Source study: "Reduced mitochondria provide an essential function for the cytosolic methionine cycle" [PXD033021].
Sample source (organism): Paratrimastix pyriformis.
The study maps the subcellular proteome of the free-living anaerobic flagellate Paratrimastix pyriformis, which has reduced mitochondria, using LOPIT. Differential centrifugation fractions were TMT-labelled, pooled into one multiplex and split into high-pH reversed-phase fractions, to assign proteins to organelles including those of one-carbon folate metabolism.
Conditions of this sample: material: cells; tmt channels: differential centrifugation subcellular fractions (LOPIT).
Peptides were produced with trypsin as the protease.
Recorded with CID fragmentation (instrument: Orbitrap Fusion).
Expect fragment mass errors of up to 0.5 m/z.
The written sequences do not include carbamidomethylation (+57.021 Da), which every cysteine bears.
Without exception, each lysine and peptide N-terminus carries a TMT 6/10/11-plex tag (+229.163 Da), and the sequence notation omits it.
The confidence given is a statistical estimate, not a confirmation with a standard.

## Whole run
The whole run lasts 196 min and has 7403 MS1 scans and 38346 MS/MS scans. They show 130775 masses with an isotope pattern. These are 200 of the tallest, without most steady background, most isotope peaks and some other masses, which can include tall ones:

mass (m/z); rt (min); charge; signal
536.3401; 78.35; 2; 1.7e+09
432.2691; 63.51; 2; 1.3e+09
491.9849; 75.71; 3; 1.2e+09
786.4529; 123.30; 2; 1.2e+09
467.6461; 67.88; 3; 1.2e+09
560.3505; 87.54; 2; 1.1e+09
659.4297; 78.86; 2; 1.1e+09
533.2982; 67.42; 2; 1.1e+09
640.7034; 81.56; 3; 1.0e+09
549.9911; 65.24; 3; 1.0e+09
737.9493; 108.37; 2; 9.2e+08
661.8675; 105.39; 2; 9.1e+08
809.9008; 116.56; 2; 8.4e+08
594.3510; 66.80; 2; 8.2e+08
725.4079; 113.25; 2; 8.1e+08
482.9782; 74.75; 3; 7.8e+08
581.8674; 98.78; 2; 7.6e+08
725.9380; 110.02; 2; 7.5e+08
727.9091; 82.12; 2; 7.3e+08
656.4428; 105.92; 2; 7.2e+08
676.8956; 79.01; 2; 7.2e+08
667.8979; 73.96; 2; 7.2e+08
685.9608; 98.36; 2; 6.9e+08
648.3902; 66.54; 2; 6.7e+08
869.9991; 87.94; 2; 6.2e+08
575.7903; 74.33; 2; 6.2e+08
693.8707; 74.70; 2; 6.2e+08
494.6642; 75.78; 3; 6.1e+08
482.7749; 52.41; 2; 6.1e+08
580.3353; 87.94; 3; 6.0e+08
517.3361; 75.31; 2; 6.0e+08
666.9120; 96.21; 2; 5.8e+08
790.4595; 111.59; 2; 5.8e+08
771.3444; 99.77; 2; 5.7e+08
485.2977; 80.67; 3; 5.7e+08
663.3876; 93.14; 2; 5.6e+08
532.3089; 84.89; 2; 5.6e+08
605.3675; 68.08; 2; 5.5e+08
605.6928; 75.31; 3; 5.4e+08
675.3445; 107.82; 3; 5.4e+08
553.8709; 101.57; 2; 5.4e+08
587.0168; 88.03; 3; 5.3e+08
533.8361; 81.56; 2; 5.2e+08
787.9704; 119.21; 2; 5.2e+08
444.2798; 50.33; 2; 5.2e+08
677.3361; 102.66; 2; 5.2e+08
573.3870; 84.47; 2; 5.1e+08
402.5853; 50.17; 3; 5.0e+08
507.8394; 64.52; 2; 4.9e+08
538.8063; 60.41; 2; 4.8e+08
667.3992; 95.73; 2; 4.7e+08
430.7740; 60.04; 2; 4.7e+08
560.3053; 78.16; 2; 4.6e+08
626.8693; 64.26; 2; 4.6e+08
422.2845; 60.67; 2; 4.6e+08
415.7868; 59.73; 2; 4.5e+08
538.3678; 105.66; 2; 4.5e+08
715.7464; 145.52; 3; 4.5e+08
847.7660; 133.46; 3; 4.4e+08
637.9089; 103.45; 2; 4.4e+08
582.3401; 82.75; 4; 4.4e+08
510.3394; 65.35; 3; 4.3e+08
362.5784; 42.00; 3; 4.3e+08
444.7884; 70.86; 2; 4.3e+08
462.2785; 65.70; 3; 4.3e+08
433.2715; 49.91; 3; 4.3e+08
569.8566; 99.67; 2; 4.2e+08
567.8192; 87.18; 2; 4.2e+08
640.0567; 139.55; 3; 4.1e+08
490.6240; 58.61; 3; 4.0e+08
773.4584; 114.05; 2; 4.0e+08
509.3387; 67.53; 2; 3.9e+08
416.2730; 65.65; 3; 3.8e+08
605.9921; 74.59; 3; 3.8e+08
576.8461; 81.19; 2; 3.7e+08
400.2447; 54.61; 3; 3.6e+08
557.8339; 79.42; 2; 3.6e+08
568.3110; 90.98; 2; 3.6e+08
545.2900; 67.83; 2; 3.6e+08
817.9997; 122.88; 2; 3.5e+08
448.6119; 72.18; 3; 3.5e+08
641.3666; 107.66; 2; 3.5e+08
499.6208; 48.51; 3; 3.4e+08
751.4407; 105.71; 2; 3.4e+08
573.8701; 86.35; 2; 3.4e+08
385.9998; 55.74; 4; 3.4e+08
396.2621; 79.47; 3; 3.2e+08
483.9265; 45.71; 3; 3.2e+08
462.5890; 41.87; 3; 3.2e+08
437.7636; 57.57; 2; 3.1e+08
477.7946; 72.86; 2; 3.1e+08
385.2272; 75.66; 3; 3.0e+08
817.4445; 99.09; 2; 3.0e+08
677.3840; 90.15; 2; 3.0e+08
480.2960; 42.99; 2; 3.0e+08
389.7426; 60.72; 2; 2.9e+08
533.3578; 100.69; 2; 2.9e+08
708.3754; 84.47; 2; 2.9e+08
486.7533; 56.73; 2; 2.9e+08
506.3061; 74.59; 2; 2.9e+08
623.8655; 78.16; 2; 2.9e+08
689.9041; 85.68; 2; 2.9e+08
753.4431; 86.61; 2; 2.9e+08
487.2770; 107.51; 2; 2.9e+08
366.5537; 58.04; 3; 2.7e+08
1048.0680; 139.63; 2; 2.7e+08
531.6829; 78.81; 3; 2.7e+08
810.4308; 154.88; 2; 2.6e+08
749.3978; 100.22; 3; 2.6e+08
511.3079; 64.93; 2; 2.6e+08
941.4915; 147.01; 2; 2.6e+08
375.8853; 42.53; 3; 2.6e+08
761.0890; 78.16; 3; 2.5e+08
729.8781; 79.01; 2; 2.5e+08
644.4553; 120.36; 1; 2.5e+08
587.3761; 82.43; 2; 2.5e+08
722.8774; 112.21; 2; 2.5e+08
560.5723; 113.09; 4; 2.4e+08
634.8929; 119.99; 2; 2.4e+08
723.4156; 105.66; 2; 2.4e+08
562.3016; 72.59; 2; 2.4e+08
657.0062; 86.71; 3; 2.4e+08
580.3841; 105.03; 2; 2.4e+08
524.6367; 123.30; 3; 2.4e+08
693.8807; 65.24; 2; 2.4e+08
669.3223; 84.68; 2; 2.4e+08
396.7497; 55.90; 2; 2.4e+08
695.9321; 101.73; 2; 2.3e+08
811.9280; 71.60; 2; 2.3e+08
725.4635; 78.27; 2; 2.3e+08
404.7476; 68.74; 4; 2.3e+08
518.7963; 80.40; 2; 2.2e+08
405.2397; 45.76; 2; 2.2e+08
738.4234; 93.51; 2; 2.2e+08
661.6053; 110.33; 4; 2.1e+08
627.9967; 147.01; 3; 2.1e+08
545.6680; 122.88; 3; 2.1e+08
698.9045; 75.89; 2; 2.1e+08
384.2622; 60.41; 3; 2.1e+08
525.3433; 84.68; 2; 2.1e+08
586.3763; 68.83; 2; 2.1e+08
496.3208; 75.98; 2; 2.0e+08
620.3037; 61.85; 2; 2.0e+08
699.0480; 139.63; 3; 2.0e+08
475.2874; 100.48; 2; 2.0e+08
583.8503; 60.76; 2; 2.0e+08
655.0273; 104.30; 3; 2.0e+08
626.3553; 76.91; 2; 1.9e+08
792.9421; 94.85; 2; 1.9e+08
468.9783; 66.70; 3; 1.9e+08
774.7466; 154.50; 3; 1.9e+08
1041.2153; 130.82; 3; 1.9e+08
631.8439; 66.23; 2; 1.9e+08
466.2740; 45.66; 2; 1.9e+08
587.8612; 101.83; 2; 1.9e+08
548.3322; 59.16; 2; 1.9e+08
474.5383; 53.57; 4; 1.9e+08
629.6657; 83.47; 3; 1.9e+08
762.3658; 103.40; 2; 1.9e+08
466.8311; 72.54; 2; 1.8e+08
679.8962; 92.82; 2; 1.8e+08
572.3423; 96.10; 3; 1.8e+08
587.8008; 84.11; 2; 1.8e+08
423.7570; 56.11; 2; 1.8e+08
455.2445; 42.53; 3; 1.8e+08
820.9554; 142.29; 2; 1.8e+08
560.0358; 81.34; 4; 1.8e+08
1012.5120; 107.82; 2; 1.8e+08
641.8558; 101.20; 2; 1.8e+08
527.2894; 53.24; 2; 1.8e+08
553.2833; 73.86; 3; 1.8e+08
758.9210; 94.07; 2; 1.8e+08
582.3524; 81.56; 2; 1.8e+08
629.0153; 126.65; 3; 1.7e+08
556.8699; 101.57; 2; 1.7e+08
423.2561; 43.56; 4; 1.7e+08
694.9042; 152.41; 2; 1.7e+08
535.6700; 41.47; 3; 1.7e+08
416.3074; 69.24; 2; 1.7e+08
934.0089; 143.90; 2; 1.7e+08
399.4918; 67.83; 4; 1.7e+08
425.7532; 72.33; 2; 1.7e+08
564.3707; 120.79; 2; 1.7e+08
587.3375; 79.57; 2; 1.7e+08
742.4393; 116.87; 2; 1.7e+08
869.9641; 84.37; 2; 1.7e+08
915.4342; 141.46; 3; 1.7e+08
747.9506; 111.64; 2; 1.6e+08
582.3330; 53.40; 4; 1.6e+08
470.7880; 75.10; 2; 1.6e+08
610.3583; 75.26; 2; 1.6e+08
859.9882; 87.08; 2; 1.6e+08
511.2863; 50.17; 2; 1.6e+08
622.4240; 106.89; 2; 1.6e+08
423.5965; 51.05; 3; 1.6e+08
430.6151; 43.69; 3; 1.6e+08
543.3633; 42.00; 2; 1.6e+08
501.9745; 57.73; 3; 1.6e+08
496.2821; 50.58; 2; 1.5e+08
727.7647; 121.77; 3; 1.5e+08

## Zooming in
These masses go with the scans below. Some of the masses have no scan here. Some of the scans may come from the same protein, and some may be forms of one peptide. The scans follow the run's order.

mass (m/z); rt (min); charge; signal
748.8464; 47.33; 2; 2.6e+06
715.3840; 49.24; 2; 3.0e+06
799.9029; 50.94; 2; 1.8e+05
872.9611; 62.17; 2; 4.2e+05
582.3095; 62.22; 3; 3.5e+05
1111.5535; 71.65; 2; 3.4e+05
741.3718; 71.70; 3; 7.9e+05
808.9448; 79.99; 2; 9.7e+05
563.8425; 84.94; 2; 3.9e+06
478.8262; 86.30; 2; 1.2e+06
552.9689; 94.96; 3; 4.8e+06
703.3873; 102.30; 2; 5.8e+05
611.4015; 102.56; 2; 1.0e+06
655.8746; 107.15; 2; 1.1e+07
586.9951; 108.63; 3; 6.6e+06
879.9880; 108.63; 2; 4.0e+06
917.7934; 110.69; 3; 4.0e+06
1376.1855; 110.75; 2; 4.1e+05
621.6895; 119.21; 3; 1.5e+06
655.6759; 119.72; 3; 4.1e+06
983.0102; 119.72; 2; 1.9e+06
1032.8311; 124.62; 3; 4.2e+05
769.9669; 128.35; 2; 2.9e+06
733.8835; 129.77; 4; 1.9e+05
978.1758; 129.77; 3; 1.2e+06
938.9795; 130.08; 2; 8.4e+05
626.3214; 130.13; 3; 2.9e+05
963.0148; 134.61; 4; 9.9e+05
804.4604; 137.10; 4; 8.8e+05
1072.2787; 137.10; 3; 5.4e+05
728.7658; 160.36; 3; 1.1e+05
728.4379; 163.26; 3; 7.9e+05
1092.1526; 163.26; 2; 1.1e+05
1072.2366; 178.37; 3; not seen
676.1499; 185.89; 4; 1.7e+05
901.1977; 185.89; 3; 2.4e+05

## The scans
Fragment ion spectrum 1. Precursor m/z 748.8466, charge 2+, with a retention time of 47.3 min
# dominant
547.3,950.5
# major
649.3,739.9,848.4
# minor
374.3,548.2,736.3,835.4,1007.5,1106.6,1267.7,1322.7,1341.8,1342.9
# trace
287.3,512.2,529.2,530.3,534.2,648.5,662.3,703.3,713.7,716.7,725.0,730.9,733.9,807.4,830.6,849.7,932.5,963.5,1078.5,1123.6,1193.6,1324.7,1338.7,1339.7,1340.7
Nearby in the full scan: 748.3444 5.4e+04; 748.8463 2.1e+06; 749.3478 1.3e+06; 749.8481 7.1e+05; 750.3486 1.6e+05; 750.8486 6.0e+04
Annotated peaks:
547.3,y5
662.3,y6 +D
848.4,y8 +SV
963.5,y9 +D
1123.6,y10 +C
287.3,b1 +G
374.3,b2 +S
534.2,b3 +C
649.3,b4 +D
736.3,b5 +S
835.4,b6 +V
950.5,b7 +D
1007.5,b8 +G
1106.6,b9 +V
1193.6,b10 +S
1322.7,b11 +E
529.2,y5-18
530.3,y5-17
932.5,b7-18
739.9,precursor-18^2+
548.2,y5 isotope
Ranking:
* GSCDSVDGVSER [99%]

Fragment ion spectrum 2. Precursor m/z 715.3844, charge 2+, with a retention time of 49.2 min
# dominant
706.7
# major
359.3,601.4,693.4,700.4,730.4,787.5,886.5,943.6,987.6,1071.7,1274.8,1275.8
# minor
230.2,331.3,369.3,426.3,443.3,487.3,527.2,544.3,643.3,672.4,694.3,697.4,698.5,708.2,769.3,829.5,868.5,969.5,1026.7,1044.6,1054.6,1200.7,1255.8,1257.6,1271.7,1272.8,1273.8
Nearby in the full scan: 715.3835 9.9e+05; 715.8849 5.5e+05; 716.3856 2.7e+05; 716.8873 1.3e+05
Annotated peaks:
443.3,y4
544.3,y5 +T
643.3,y6 +V
730.4,y7 +S
829.5,y8 +V
943.6,y9 +N
1071.7,y10 +Q
359.3,b1 +E
487.3,b2 +Q
601.4,b3 +N
700.4,b4 +V
787.5,b5 +S
886.5,b6 +V
987.6,b7 +T
1044.6,b8 +G
1255.8,b10 +PN
369.3,y3-17
426.3,y4-17
1054.6,y10-17
769.3,b5-18
868.5,b6-18
969.5,b7-18
1026.7,b8-18
331.3,a1
672.4,a4
706.7,precursor-18^2+
Ranking:
* EQNVSVTGPNR [99%]

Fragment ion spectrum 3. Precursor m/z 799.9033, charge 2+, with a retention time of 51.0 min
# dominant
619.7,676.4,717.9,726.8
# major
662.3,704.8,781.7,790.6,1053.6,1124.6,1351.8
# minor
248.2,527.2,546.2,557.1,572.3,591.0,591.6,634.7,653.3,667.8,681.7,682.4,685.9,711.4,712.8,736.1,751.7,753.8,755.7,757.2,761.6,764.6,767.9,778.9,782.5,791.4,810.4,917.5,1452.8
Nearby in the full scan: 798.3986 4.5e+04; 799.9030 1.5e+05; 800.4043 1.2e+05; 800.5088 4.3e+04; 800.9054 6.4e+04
Annotated peaks:
248.2,y2 +TQ
546.2,y6
917.5,y10
682.4,b4
810.4,b5 +Q
1053.6,b8 +GGE
1124.6,b9 +A
619.7,b11^2+ +GG
1351.8,b12 +I
676.4,b12^2+
1452.8,b13 +T
726.8,b13^2+
717.9,b13-18^2+
Ranking:
* HTDVQGGEAGGITQ [99%]

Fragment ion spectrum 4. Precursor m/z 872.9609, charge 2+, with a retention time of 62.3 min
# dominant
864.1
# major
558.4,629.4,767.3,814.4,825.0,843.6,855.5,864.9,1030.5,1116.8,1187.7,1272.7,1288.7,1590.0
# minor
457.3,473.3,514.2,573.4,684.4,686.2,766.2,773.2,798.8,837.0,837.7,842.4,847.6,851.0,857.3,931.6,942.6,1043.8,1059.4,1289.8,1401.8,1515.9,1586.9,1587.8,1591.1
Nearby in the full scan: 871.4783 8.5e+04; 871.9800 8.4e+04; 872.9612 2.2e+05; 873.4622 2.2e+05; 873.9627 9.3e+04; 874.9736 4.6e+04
Annotated peaks:
473.3,y5
843.6,y8 +QNQ
1059.4,y10 +SE
1187.7,y12 +AG
1288.7,y13 +T
1401.8,y14 +L
457.3,b2 +NL
558.4,b3 +T
629.4,b4 +A
1030.5,b8
1272.7,b10 +NQ
864.1,precursor-18^2+
1289.8,y13 isotope
Ranking:
* NLTAGSEQNQAGLGR [99%]

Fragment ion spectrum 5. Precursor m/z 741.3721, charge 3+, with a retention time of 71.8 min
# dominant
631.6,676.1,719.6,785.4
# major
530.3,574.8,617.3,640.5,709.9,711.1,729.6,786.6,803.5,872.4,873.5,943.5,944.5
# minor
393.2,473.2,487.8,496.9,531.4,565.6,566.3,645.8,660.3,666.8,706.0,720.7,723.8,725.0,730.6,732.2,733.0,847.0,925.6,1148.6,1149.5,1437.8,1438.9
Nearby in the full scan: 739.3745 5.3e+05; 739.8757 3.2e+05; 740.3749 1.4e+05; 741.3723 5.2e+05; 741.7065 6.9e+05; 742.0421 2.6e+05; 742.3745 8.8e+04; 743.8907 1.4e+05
Annotated peaks:
473.2,y5
530.3,y6 +G
617.3,y7 +S
785.4,y9 +PA
393.2,y9^2+
872.4,y10 +S
943.5,y11 +A
496.9,b8^2+
640.5,b11^2+ +SSI
676.1,b12^2+ +A
1437.8,b13 +S
719.6,b13^2+
803.5,b15^2+ +PA
847.0,b16^2+ +S
1148.6,b10-18
631.6,b11-18^2+
786.6,y9 isotope
873.5,y10 isotope
944.5,y11 isotope
Ranking:
* AFQGSNTGSSIASPASGPSGGR [90%]

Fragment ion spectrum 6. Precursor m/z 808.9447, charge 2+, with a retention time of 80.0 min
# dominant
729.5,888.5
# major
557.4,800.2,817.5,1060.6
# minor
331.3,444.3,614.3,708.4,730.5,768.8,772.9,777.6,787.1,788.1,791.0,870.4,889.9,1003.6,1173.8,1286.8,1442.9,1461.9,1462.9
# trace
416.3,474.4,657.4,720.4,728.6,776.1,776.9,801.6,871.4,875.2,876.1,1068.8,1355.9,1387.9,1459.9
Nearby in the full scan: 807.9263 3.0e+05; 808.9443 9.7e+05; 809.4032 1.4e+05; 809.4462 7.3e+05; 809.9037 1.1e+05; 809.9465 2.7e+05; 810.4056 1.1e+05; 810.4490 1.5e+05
Annotated peaks:
720.4,y8
817.5,y9 +P
888.5,y10 +A
1003.6,y11 +D
1060.6,y12 +G
1173.8,y13 +L
1286.8,y14 +L
331.3,b1 +T
444.3,b2 +L
557.4,b3 +L
729.5,b5 +GD
1068.8,b10
1355.9,b13 +STV
1442.9,b14 +S
870.4,y10-18
416.3,a2
800.2,precursor-18^2+
730.5,b5 isotope
Ranking:
* TLLGDAPGGGSTVSR [99%]

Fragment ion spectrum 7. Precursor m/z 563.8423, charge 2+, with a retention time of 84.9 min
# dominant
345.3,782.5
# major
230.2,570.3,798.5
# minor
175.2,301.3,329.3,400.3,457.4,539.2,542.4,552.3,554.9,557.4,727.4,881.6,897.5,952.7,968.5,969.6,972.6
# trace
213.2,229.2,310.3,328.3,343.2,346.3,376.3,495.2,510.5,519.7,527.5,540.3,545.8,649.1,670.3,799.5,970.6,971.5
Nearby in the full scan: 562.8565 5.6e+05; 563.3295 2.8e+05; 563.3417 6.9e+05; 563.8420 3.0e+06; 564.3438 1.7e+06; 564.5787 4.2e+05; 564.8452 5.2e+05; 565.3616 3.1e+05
Annotated peaks:
175.2,y1 +R
345.3,y3 +VA
557.4,y5 +PD
670.3,y6 +L
727.4,y7 +G
798.5,y8 +A
329.3,b1 +V
400.3,b2 +A
457.4,b3 +G
570.3,b4 +L
782.5,b6 +PD
881.6,b7 +V
952.7,b8 +A
229.2,y2-17
328.3,y3-17
301.3,a1
554.9,precursor-18^2+
799.5,y8 isotope
Ranking:
* VAGLPDVAR [99%]

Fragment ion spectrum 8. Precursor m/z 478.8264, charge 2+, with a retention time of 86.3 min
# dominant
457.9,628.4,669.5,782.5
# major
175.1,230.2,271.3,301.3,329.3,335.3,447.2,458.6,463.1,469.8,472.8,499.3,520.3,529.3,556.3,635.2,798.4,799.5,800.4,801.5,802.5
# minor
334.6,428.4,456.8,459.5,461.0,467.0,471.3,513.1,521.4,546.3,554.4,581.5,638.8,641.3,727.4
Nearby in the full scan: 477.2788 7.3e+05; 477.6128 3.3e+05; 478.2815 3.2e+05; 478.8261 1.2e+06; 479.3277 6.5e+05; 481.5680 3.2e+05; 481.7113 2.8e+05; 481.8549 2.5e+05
Annotated peaks:
175.1,y1 +R
529.3,y5
628.4,y6 +V
329.3,b1 +V
428.4,b2 +V
499.3,b3 +A
556.3,b4 +G
669.5,b5 +I
782.5,b6 +L
301.3,a1
471.3,a3
469.8,precursor-18^2+
Ranking:
* VVAGILR [85%]

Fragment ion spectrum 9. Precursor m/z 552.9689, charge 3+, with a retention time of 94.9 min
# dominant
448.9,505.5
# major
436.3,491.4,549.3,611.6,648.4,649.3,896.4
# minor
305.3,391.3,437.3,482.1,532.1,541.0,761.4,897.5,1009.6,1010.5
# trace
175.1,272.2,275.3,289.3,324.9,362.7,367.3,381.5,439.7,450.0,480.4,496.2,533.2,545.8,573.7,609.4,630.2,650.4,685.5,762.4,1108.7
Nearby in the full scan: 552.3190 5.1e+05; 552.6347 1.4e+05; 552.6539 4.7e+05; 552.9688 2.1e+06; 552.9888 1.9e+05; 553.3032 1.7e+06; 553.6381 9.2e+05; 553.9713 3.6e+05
Annotated peaks:
175.1,y1 +R
289.3,y2 +N
436.3,y3 +F
549.3,y4 +L
275.3,y4^2+
648.4,y5 +V
324.9,y5^2+
761.4,y6 +I
381.5,y6^2+
367.3,b1 +H
480.4,b2 +L
609.4,b3 +E
305.3,b3^2+
362.7,b4^2+ +D
391.3,b5^2+ +G
896.4,b6 +D
448.9,b6^2+
1009.6,b7 +I
505.5,b7^2+
1108.7,b8 +V
611.6,b9^2+ +L
272.2,y2-17
439.7,b6-18^2+
545.8,b8-18^2+
437.3,y3 isotope
649.3,y5 isotope
762.4,y6 isotope
897.5,b6 isotope
1010.5,b7 isotope
Ranking:
* HLEDGDIVLFNR [99%]

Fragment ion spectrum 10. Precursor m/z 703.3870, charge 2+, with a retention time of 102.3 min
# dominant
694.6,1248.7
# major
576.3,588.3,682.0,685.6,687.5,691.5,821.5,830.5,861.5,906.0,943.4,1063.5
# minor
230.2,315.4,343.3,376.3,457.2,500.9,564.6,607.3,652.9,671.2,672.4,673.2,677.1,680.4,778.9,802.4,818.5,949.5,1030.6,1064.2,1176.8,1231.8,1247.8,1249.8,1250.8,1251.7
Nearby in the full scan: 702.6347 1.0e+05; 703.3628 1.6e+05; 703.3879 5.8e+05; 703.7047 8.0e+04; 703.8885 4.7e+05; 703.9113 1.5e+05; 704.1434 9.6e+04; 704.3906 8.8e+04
Annotated peaks:
376.3,y3 +NSR
576.3,y5 +LS
818.5,y7 +LE
949.5,y8 +M
1063.5,y9 +N
343.3,b1 +I
457.2,b2 +N
588.3,b3 +M
830.5,b5 +LE
943.4,b6 +L
1030.6,b7 +S
1231.8,b9 +NS
315.4,a1
694.6,precursor-18^2+
Ranking:
* INMLELSNSR [99%]

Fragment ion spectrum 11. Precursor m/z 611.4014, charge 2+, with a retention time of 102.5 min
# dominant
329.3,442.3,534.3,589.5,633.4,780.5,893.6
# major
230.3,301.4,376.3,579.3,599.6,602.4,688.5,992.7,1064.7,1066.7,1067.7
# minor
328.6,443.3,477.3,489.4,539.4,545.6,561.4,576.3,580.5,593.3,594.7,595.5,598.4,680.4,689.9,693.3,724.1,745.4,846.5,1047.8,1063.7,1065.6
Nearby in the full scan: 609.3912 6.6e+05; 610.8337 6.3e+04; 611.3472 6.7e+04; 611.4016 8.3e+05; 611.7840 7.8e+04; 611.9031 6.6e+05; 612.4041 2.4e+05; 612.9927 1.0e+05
Annotated peaks: no assignments
Ranking: no reliable match

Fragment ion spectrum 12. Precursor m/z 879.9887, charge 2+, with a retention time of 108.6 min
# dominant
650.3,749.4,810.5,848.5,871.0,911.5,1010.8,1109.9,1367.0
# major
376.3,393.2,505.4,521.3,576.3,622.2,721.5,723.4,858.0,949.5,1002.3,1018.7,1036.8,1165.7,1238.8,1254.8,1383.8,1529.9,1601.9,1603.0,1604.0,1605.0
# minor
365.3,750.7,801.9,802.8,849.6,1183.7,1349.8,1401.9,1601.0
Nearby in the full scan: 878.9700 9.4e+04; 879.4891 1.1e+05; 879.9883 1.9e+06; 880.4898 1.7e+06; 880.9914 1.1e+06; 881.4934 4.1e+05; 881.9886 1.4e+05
Annotated peaks:
376.3,y1 +K
505.4,y2 +E
576.3,y3 +A
723.4,y4 +F
810.5,y5 +S
911.5,y6 +T
1010.8,y7 +V
1238.8,y9 +EV
393.2,b1 +Y
521.3,b2 +Q
650.3,b3 +E
749.4,b4 +V
848.5,b5 +V
949.5,b6 +T
1036.8,b7 +S
1183.7,b8 +F
1254.8,b9 +A
1383.8,b10 +E
1349.8,y10-17
1018.7,b7-18
1165.7,b8-18
365.3,a1
622.2,a3
721.5,a4
871.0,precursor-18^2+
849.6,b5 isotope
Ranking:
* YQEVVTSFAEK [99%]

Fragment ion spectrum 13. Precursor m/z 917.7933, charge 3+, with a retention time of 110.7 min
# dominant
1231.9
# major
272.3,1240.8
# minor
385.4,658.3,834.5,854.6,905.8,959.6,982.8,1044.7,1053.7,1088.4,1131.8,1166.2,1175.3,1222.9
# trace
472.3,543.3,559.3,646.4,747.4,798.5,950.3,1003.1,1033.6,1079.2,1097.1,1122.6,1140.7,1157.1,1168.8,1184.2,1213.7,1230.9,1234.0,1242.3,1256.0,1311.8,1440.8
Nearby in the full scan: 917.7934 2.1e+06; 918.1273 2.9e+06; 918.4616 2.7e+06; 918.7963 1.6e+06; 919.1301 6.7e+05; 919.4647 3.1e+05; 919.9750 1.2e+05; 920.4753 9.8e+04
Annotated peaks:
272.3,y2 +PR
385.4,y3 +I
472.3,y4 +S
559.3,y5 +S
646.4,y6 +S
747.4,y7 +T
834.5,y8 +S
905.8,y9 +A
1033.6,y10 +Q
1311.8,y12 +DY
543.3,b3 +SLL
658.3,b4 +D
854.6,b6 +PV
982.8,b7 +Q
1168.8,b9 +AD
1440.8,b12 +SGQ
959.6,b16^2+
1003.1,b17^2+ +S
1184.2,b21^2+
1240.8,b22^2+ +I
1044.7,b18-18^2+
1088.4,b19-18^2+
1131.8,b20-18^2+
1175.3,b21-18^2+
1231.9,b22-18^2+
Ranking:
* SLLDPVQADSGQDYQASTSSSIPR [99%]

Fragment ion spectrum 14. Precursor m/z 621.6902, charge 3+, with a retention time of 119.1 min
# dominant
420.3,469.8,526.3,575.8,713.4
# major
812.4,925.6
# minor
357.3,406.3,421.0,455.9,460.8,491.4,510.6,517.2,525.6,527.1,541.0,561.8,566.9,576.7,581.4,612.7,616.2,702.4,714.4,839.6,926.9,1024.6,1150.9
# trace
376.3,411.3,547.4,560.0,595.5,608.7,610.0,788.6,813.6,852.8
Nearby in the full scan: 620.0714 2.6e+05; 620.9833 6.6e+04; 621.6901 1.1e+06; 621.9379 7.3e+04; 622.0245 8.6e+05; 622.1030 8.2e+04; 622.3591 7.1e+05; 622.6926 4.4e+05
Annotated peaks:
616.2,y5
713.4,y6 +P
357.3,y6^2+
812.4,y7 +V
925.6,y8 +L
1024.6,y9 +V
581.4,y10^2+ +H
702.4,b4
839.6,b5 +H
420.3,b5^2+
469.8,b6^2+ +V
526.3,b7^2+ +L
575.8,b8^2+ +V
788.6,b12^2+
566.9,b8-18^2+
714.4,y6 isotope
813.6,y7 isotope
Ranking:
* MILDHVLVPPCAIR [99%]

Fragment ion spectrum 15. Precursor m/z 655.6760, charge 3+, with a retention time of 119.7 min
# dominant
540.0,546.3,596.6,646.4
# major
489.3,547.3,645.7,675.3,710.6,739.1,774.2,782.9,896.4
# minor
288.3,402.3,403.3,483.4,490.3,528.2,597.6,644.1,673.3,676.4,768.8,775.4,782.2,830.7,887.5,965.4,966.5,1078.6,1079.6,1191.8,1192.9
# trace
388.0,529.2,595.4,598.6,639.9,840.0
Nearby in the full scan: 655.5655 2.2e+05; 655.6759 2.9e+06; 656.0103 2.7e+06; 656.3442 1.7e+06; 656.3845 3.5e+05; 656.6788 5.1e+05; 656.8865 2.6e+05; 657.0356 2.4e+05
Annotated peaks:
288.3,y2 +LR
402.3,y3 +N
489.3,y4 +S
546.3,y5 +G
675.3,y6 +E
887.5,y8 +LV
673.3,b5
965.4,b7 +YE
483.4,b7^2+
1078.6,b8 +L
540.0,b8^2+
1191.8,b9 +L
596.6,b9^2+
645.7,b10^2+ +V
710.6,b11^2+ +E
739.1,b12^2+ +G
782.9,b13^2+ +S
896.4,b15^2+ +NL
528.2,y5-18
403.3,y3 isotope
490.3,y4 isotope
547.3,y5 isotope
676.4,y6 isotope
966.5,b7 isotope
1192.9,b9 isotope
Ranking:
* AGDAEYELLVEGSNLR [99%]

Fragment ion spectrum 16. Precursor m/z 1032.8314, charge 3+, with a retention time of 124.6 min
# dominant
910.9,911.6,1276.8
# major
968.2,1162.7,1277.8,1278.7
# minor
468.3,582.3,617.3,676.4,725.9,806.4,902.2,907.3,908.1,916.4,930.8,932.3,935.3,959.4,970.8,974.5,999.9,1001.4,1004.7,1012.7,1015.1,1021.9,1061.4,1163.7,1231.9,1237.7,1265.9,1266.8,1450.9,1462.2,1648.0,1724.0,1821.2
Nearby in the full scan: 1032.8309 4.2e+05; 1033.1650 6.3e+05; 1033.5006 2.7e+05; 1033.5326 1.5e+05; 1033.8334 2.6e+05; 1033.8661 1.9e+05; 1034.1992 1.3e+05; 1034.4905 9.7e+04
Annotated peaks:
617.3,y5
1265.9,y11
1724.0,y15
1821.2,y16 +P
910.9,y16^2+
968.2,y17^2+ +N
806.4,b5
935.3,b6 +E
468.3,b6^2+
1162.7,b8 +QV
1276.8,b9 +N
902.2,y16-18^2+
1231.9,b20-18^2+
1163.7,b8 isotope
1266.8,y11 isotope
1277.8,b9 isotope
Ranking:
* EDQGFEQVNPPPTYGFEDSLNTNIR [90%]

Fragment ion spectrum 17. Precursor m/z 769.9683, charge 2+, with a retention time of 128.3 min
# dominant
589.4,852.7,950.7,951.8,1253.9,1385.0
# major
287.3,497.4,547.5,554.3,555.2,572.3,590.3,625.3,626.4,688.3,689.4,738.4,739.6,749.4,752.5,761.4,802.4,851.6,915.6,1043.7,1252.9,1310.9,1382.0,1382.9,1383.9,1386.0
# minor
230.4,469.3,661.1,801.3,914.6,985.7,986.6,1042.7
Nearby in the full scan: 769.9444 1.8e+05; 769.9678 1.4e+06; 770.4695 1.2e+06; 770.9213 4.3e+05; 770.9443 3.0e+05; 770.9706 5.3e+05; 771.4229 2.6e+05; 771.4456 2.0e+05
Annotated peaks: no assignments
Ranking: unassigned

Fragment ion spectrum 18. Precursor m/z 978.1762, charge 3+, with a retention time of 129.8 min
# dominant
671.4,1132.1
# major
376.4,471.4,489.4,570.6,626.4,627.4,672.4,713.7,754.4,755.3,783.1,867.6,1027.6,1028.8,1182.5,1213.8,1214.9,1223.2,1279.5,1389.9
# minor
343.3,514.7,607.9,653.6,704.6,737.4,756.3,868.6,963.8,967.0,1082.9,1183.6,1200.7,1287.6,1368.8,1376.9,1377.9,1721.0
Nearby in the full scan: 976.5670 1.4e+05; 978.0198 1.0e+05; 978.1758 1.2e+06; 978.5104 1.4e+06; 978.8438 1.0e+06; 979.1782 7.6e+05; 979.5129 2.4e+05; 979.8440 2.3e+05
Annotated peaks:
376.4,y1 +K
489.4,y2 +L
626.4,y3 +H
867.6,y5 +LQ
1027.6,y6 +C
514.7,y6^2+
1213.8,y7 +W
1376.9,y8 +Y
783.1,y10^2+ +GM
1082.9,y16^2+
343.3,b1 +L
471.4,b2 +Q
570.6,b3 +V
671.4,b4 +T
1368.8,b11
713.7,b12^2+ +G
1279.5,b20^2+
737.4,y4-17
653.6,b4-18
704.6,b12-18^2+
754.4,y4 or y9^2+
1182.5,y18^2+ or b9
672.4,b4 isotope
868.6,y5 isotope
1028.8,y6 isotope
1214.9,y7 isotope
1377.9,y8 isotope
Ranking:
* LQVTPPDTTGEGMYWCLQHLK [99%]

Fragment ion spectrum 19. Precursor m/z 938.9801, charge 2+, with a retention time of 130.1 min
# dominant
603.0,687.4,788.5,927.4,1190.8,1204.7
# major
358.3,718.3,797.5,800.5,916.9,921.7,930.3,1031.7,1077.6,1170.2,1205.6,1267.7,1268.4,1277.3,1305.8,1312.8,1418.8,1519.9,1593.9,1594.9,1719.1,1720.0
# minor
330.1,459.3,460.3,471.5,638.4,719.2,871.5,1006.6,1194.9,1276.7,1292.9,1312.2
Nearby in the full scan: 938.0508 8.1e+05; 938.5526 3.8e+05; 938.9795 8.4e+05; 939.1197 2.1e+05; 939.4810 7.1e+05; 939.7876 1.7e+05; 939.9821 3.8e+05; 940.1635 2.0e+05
Annotated peaks:
1006.6,y7
1077.6,y8 +A
1190.8,y9 +I
1305.8,y10 +D
1418.8,y11 +I
1519.9,y12 +T
358.3,b1 +Q
459.3,b2 +T
687.4,b4 +ID
800.5,b5 +I
871.5,b6 +A
1031.7,b7 +C
1194.9,b8 +Y
330.1,a1
930.3,precursor-18^2+
Ranking:
* QTIDIACYYMTLR [99%]

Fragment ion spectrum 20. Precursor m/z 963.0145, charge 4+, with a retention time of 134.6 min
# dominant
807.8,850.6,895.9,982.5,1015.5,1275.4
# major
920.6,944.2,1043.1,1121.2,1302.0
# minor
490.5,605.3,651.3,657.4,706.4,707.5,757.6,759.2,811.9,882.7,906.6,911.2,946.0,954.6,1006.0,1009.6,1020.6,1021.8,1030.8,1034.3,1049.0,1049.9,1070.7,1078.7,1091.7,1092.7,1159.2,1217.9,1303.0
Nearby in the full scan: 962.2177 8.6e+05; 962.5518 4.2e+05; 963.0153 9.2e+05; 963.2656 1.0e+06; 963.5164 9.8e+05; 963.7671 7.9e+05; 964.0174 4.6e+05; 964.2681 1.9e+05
Annotated peaks:
490.5,y2 +NK
605.3,y3 +D
706.4,y4 +T
807.8,y5 +T
906.6,y6 +V
1020.6,y7 +N
1091.7,y8 +A
1302.0,y10 +PL
1030.8,y16^2+
657.4,b4
895.9,b12^2+
757.6,b16^3+
850.6,b18^3+ +YD
920.6,b20^3+ +PL
1049.0,b24^3+
1021.8,y16-18^2+
944.2,b13^2+ or b21^3+
707.5,y4 isotope
1092.7,y8 isotope
1303.0,y10 isotope
Ranking:
* IANEVLASELYKPMHDYDPLANVTTDNK [99%]

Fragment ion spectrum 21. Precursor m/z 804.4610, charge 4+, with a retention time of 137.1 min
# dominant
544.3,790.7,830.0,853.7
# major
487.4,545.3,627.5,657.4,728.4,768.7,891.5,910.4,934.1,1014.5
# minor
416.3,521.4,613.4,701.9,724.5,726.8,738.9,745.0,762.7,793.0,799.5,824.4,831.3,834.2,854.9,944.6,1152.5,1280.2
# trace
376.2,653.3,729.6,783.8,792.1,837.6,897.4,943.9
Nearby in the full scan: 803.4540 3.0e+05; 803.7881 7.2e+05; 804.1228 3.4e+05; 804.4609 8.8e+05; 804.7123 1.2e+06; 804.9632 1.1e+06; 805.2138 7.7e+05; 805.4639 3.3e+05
Annotated peaks:
416.3,y3 +QLR
487.4,y4 +A
544.3,y5 +G
657.4,y6 +L
728.4,y7 +A
799.5,y8 +A
521.4,b5^2+
627.5,b7^2+ +PD
726.8,b9^2+ +PT
790.7,b10^2+ +Q
1152.5,b17^2+
545.3,y5 isotope
729.6,y7 isotope
Ranking:
* IVQNKPDPTQPPIDTEALAALGAQLR [90%]

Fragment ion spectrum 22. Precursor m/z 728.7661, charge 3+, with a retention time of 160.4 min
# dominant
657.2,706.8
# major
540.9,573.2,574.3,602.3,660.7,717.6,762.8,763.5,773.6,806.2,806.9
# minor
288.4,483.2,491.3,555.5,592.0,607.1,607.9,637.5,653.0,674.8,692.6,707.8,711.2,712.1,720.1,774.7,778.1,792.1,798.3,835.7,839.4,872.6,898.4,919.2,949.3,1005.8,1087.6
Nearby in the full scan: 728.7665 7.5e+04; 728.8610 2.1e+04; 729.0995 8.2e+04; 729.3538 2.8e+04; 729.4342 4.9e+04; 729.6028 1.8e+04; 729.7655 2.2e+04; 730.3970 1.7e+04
Annotated peaks:
288.4,y2 +LR
573.2,y5 +N[+0.9840]GI
660.7,y6 +S
773.6,y7 +L
872.6,y8 +V
657.2,b11^2+
706.8,b12^2+ +V
806.9,b14^2+ +LS
949.3,b17^2+ +N[+0.9840]GI
1005.8,b18^2+ +L
555.5,y5-18
540.9,b9-18^2+
574.3,y5 isotope
Ranking:
* VIQGLGTTVDVVLSN[+0.9840]GILR [75%]

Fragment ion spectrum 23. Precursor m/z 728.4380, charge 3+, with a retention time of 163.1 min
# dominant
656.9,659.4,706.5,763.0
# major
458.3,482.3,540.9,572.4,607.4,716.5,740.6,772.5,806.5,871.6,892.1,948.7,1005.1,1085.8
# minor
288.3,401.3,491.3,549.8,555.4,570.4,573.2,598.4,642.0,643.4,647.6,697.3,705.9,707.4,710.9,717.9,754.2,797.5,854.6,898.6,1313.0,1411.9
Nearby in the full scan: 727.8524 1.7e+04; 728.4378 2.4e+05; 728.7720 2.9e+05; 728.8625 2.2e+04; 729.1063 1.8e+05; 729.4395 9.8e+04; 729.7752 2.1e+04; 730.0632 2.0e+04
Annotated peaks:
288.3,y2 +LR
401.3,y3 +I
458.3,y4 +G
572.4,y5 +N
659.4,y6 +S
772.5,y7 +L
871.6,y8 +V
1085.8,y10 +DV
643.4,y12^2+ +TV
570.4,b3 +VIQ
740.6,b5 +GL
898.6,b7 +GT
549.8,b9^2+ +TV
607.4,b10^2+ +D
656.9,b11^2+ +V
1411.9,b12 +V
706.5,b12^2+
763.0,b13^2+ +L
806.5,b14^2+ +S
892.1,b16^2+ +NG
948.7,b17^2+ +I
1005.1,b18^2+ +L
555.4,y5-17
540.9,b9-18^2+
598.4,b10-18^2+
697.3,b12-18^2+
754.2,b13-18^2+
797.5,b6 or b14-18^2+
573.2,y5 isotope
Ranking:
* VIQGLGTTVDVVLSNGILR [99%]

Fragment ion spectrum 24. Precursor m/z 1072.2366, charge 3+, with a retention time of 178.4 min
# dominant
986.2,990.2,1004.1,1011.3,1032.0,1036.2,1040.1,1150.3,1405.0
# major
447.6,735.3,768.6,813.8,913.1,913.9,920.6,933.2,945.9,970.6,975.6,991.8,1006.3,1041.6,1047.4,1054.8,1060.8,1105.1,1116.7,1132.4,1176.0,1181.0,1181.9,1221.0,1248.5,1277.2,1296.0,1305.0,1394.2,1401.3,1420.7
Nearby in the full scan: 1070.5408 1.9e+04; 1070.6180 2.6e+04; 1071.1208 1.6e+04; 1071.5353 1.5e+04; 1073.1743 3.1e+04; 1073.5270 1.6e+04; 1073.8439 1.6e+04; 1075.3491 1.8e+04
Annotated peaks: no assignments
Ranking: no reliable match

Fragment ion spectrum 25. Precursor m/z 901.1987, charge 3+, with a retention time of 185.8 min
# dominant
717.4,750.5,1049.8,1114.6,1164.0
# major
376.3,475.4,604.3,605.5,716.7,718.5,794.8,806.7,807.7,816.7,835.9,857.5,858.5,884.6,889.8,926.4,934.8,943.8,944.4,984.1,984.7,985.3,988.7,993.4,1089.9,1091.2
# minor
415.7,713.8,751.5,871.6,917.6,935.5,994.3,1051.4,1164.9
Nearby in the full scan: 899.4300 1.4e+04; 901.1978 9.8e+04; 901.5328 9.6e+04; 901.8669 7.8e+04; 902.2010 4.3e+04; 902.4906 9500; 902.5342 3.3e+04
Annotated peaks:
376.3,y1 +K
475.4,y2 +V
604.3,y3 +E
717.4,y4 +L
816.7,y5 +V
917.6,y6 +T
988.7,y7 +A
1089.9,y8 +T
415.7,b5^2+
750.5,b11^2+
857.5,b13^2+ +LT
993.4,b16^2+ +ATV
1049.8,b17^2+ +L
1114.6,b18^2+ +E
1164.0,b19^2+ +V
934.8,b15-18^2+
943.8,b15^2+ or b6
605.5,y3 isotope
718.5,y4 isotope
Ranking:
* TLRDDISLINELTATVLEVK [99%]

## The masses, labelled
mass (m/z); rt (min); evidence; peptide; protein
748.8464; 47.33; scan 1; GSCDSVDGVSER; DNA-directed RNA polymerase subunit (A0ABQ8UWU1)
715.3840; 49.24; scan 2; EQNVSVTGPNR; DNA-directed RNA polymerase subunit (A0ABQ8UWU1)
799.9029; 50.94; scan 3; HTDVQGGEAGGITQ; Eukaryotic translation initiation factor 5B (A0ABQ8UV46)
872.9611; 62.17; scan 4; NLTAGSEQNQAGLGR; Phospholipase D Z (A0ABQ8UC61)
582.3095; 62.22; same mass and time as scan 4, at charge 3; NLTAGSEQNQAGLGR; Phospholipase D Z (A0ABQ8UC61)
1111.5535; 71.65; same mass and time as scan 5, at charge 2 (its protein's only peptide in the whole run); AFQGSNTGSSIASPASGPSGGR; Calcineurin B (A0ABQ8UNT1) (rests on one peptide)
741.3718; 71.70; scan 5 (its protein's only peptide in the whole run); AFQGSNTGSSIASPASGPSGGR; Calcineurin B (A0ABQ8UNT1) (rests on one peptide)
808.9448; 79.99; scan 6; TLLGDAPGGGSTVSR; DNA-directed RNA polymerase subunit (A0ABQ8UWU1)
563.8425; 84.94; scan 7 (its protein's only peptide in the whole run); VAGLPDVAR; UDP-glycosyltransferase TURAN (A0ABQ8ULF1) (rests on one peptide)
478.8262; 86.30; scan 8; VVAGILR; Eukaryotic translation initiation factor 5B (A0ABQ8UV46)
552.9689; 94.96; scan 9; HLEDGDIVLFNR; DNA-directed RNA polymerase subunit (A0ABQ8UWU1)
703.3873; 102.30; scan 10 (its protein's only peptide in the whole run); INMLELSNSR; Uncharacterized protein (A0ABQ8UE93) (rests on one peptide)
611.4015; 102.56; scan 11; unknown; -
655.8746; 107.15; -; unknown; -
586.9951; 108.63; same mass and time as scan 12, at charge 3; YQEVVTSFAEK; Eukaryotic translation initiation factor 5B (A0ABQ8UV46)
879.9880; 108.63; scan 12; YQEVVTSFAEK; Eukaryotic translation initiation factor 5B (A0ABQ8UV46)
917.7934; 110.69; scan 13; SLLDPVQADSGQDYQASTSSSIPR; Phospholipase D Z (A0ABQ8UC61)
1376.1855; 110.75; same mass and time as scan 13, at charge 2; SLLDPVQADSGQDYQASTSSSIPR; Phospholipase D Z (A0ABQ8UC61)
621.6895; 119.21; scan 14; MILDHVLVPPCAIR; DNA-directed RNA polymerase subunit (A0ABQ8UWU1)
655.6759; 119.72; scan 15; AGDAEYELLVEGSNLR; DNA-directed RNA polymerase subunit (A0ABQ8UWU1)
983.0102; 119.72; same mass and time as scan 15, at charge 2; AGDAEYELLVEGSNLR; DNA-directed RNA polymerase subunit (A0ABQ8UWU1)
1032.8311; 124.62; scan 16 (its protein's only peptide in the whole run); EDQGFEQVNPPPTYGFEDSLNTNIR; Pre-mRNA-splicing factor 38 (A0ABQ8UTC3) (rests on one peptide)
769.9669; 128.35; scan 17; unknown; -
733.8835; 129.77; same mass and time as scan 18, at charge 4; LQVTPPDTTGEGMYWCLQHLK; DNA-directed RNA polymerase subunit (A0ABQ8UWU1)
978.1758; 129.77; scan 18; LQVTPPDTTGEGMYWCLQHLK; DNA-directed RNA polymerase subunit (A0ABQ8UWU1)
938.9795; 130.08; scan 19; QTIDIACYYMTLR; Phospholipase D Z (A0ABQ8UC61)
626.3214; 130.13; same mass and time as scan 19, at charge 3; QTIDIACYYMTLR; Phospholipase D Z (A0ABQ8UC61)
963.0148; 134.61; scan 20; IANEVLASELYKPMHDYDPLANVTTDNK; DNA-directed RNA polymerase subunit (A0ABQ8UWU1)
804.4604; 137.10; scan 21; IVQNKPDPTQPPIDTEALAALGAQLR; Phospholipase D Z (A0ABQ8UC61)
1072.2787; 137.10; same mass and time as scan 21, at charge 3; IVQNKPDPTQPPIDTEALAALGAQLR; Phospholipase D Z (A0ABQ8UC61)
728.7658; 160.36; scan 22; VIQGLGTTVDVVLSN[+0.9840]GILR (uncertain); Eukaryotic translation initiation factor 5B (A0ABQ8UV46), if the peptide is right
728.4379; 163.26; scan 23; VIQGLGTTVDVVLSNGILR; Eukaryotic translation initiation factor 5B (A0ABQ8UV46)
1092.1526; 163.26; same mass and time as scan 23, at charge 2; VIQGLGTTVDVVLSNGILR; Eukaryotic translation initiation factor 5B (A0ABQ8UV46)
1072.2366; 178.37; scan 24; unknown; -
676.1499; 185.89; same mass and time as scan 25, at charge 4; TLRDDISLINELTATVLEVK; Eukaryotic translation initiation factor 5B (A0ABQ8UV46)
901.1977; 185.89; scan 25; TLRDDISLINELTATVLEVK; Eukaryotic translation initiation factor 5B (A0ABQ8UV46)

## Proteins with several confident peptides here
- Scans 1, 2, 6, 9, 14, 15, 18 and 20: 8 peptides of DNA-directed RNA polymerase subunit (PAPYR_1199, A0ABQ8UWU1). These scans cover residues 240-253, 442-453, 963-990, 1221-1252, 1278-1293, 1395-1406 and 1422-1436 of its 1470 residues.
- Scans 3, 8, 12, 23 and 25: 5 peptides of Eukaryotic translation initiation factor 5B (PAPYR_201, A0ABQ8UV46). These scans cover residues 434-447, 573-583, 627-665 and 911-917 of its 1040 residues. Scan 22 may belong here too.
- Scans 4, 13, 19 and 21: 4 peptides of Phospholipase D Z (PAPYR_10215, A0ABQ8UC61). These scans cover residues 242-256, 392-415, 513-525 and 550-575 of its 2165 residues.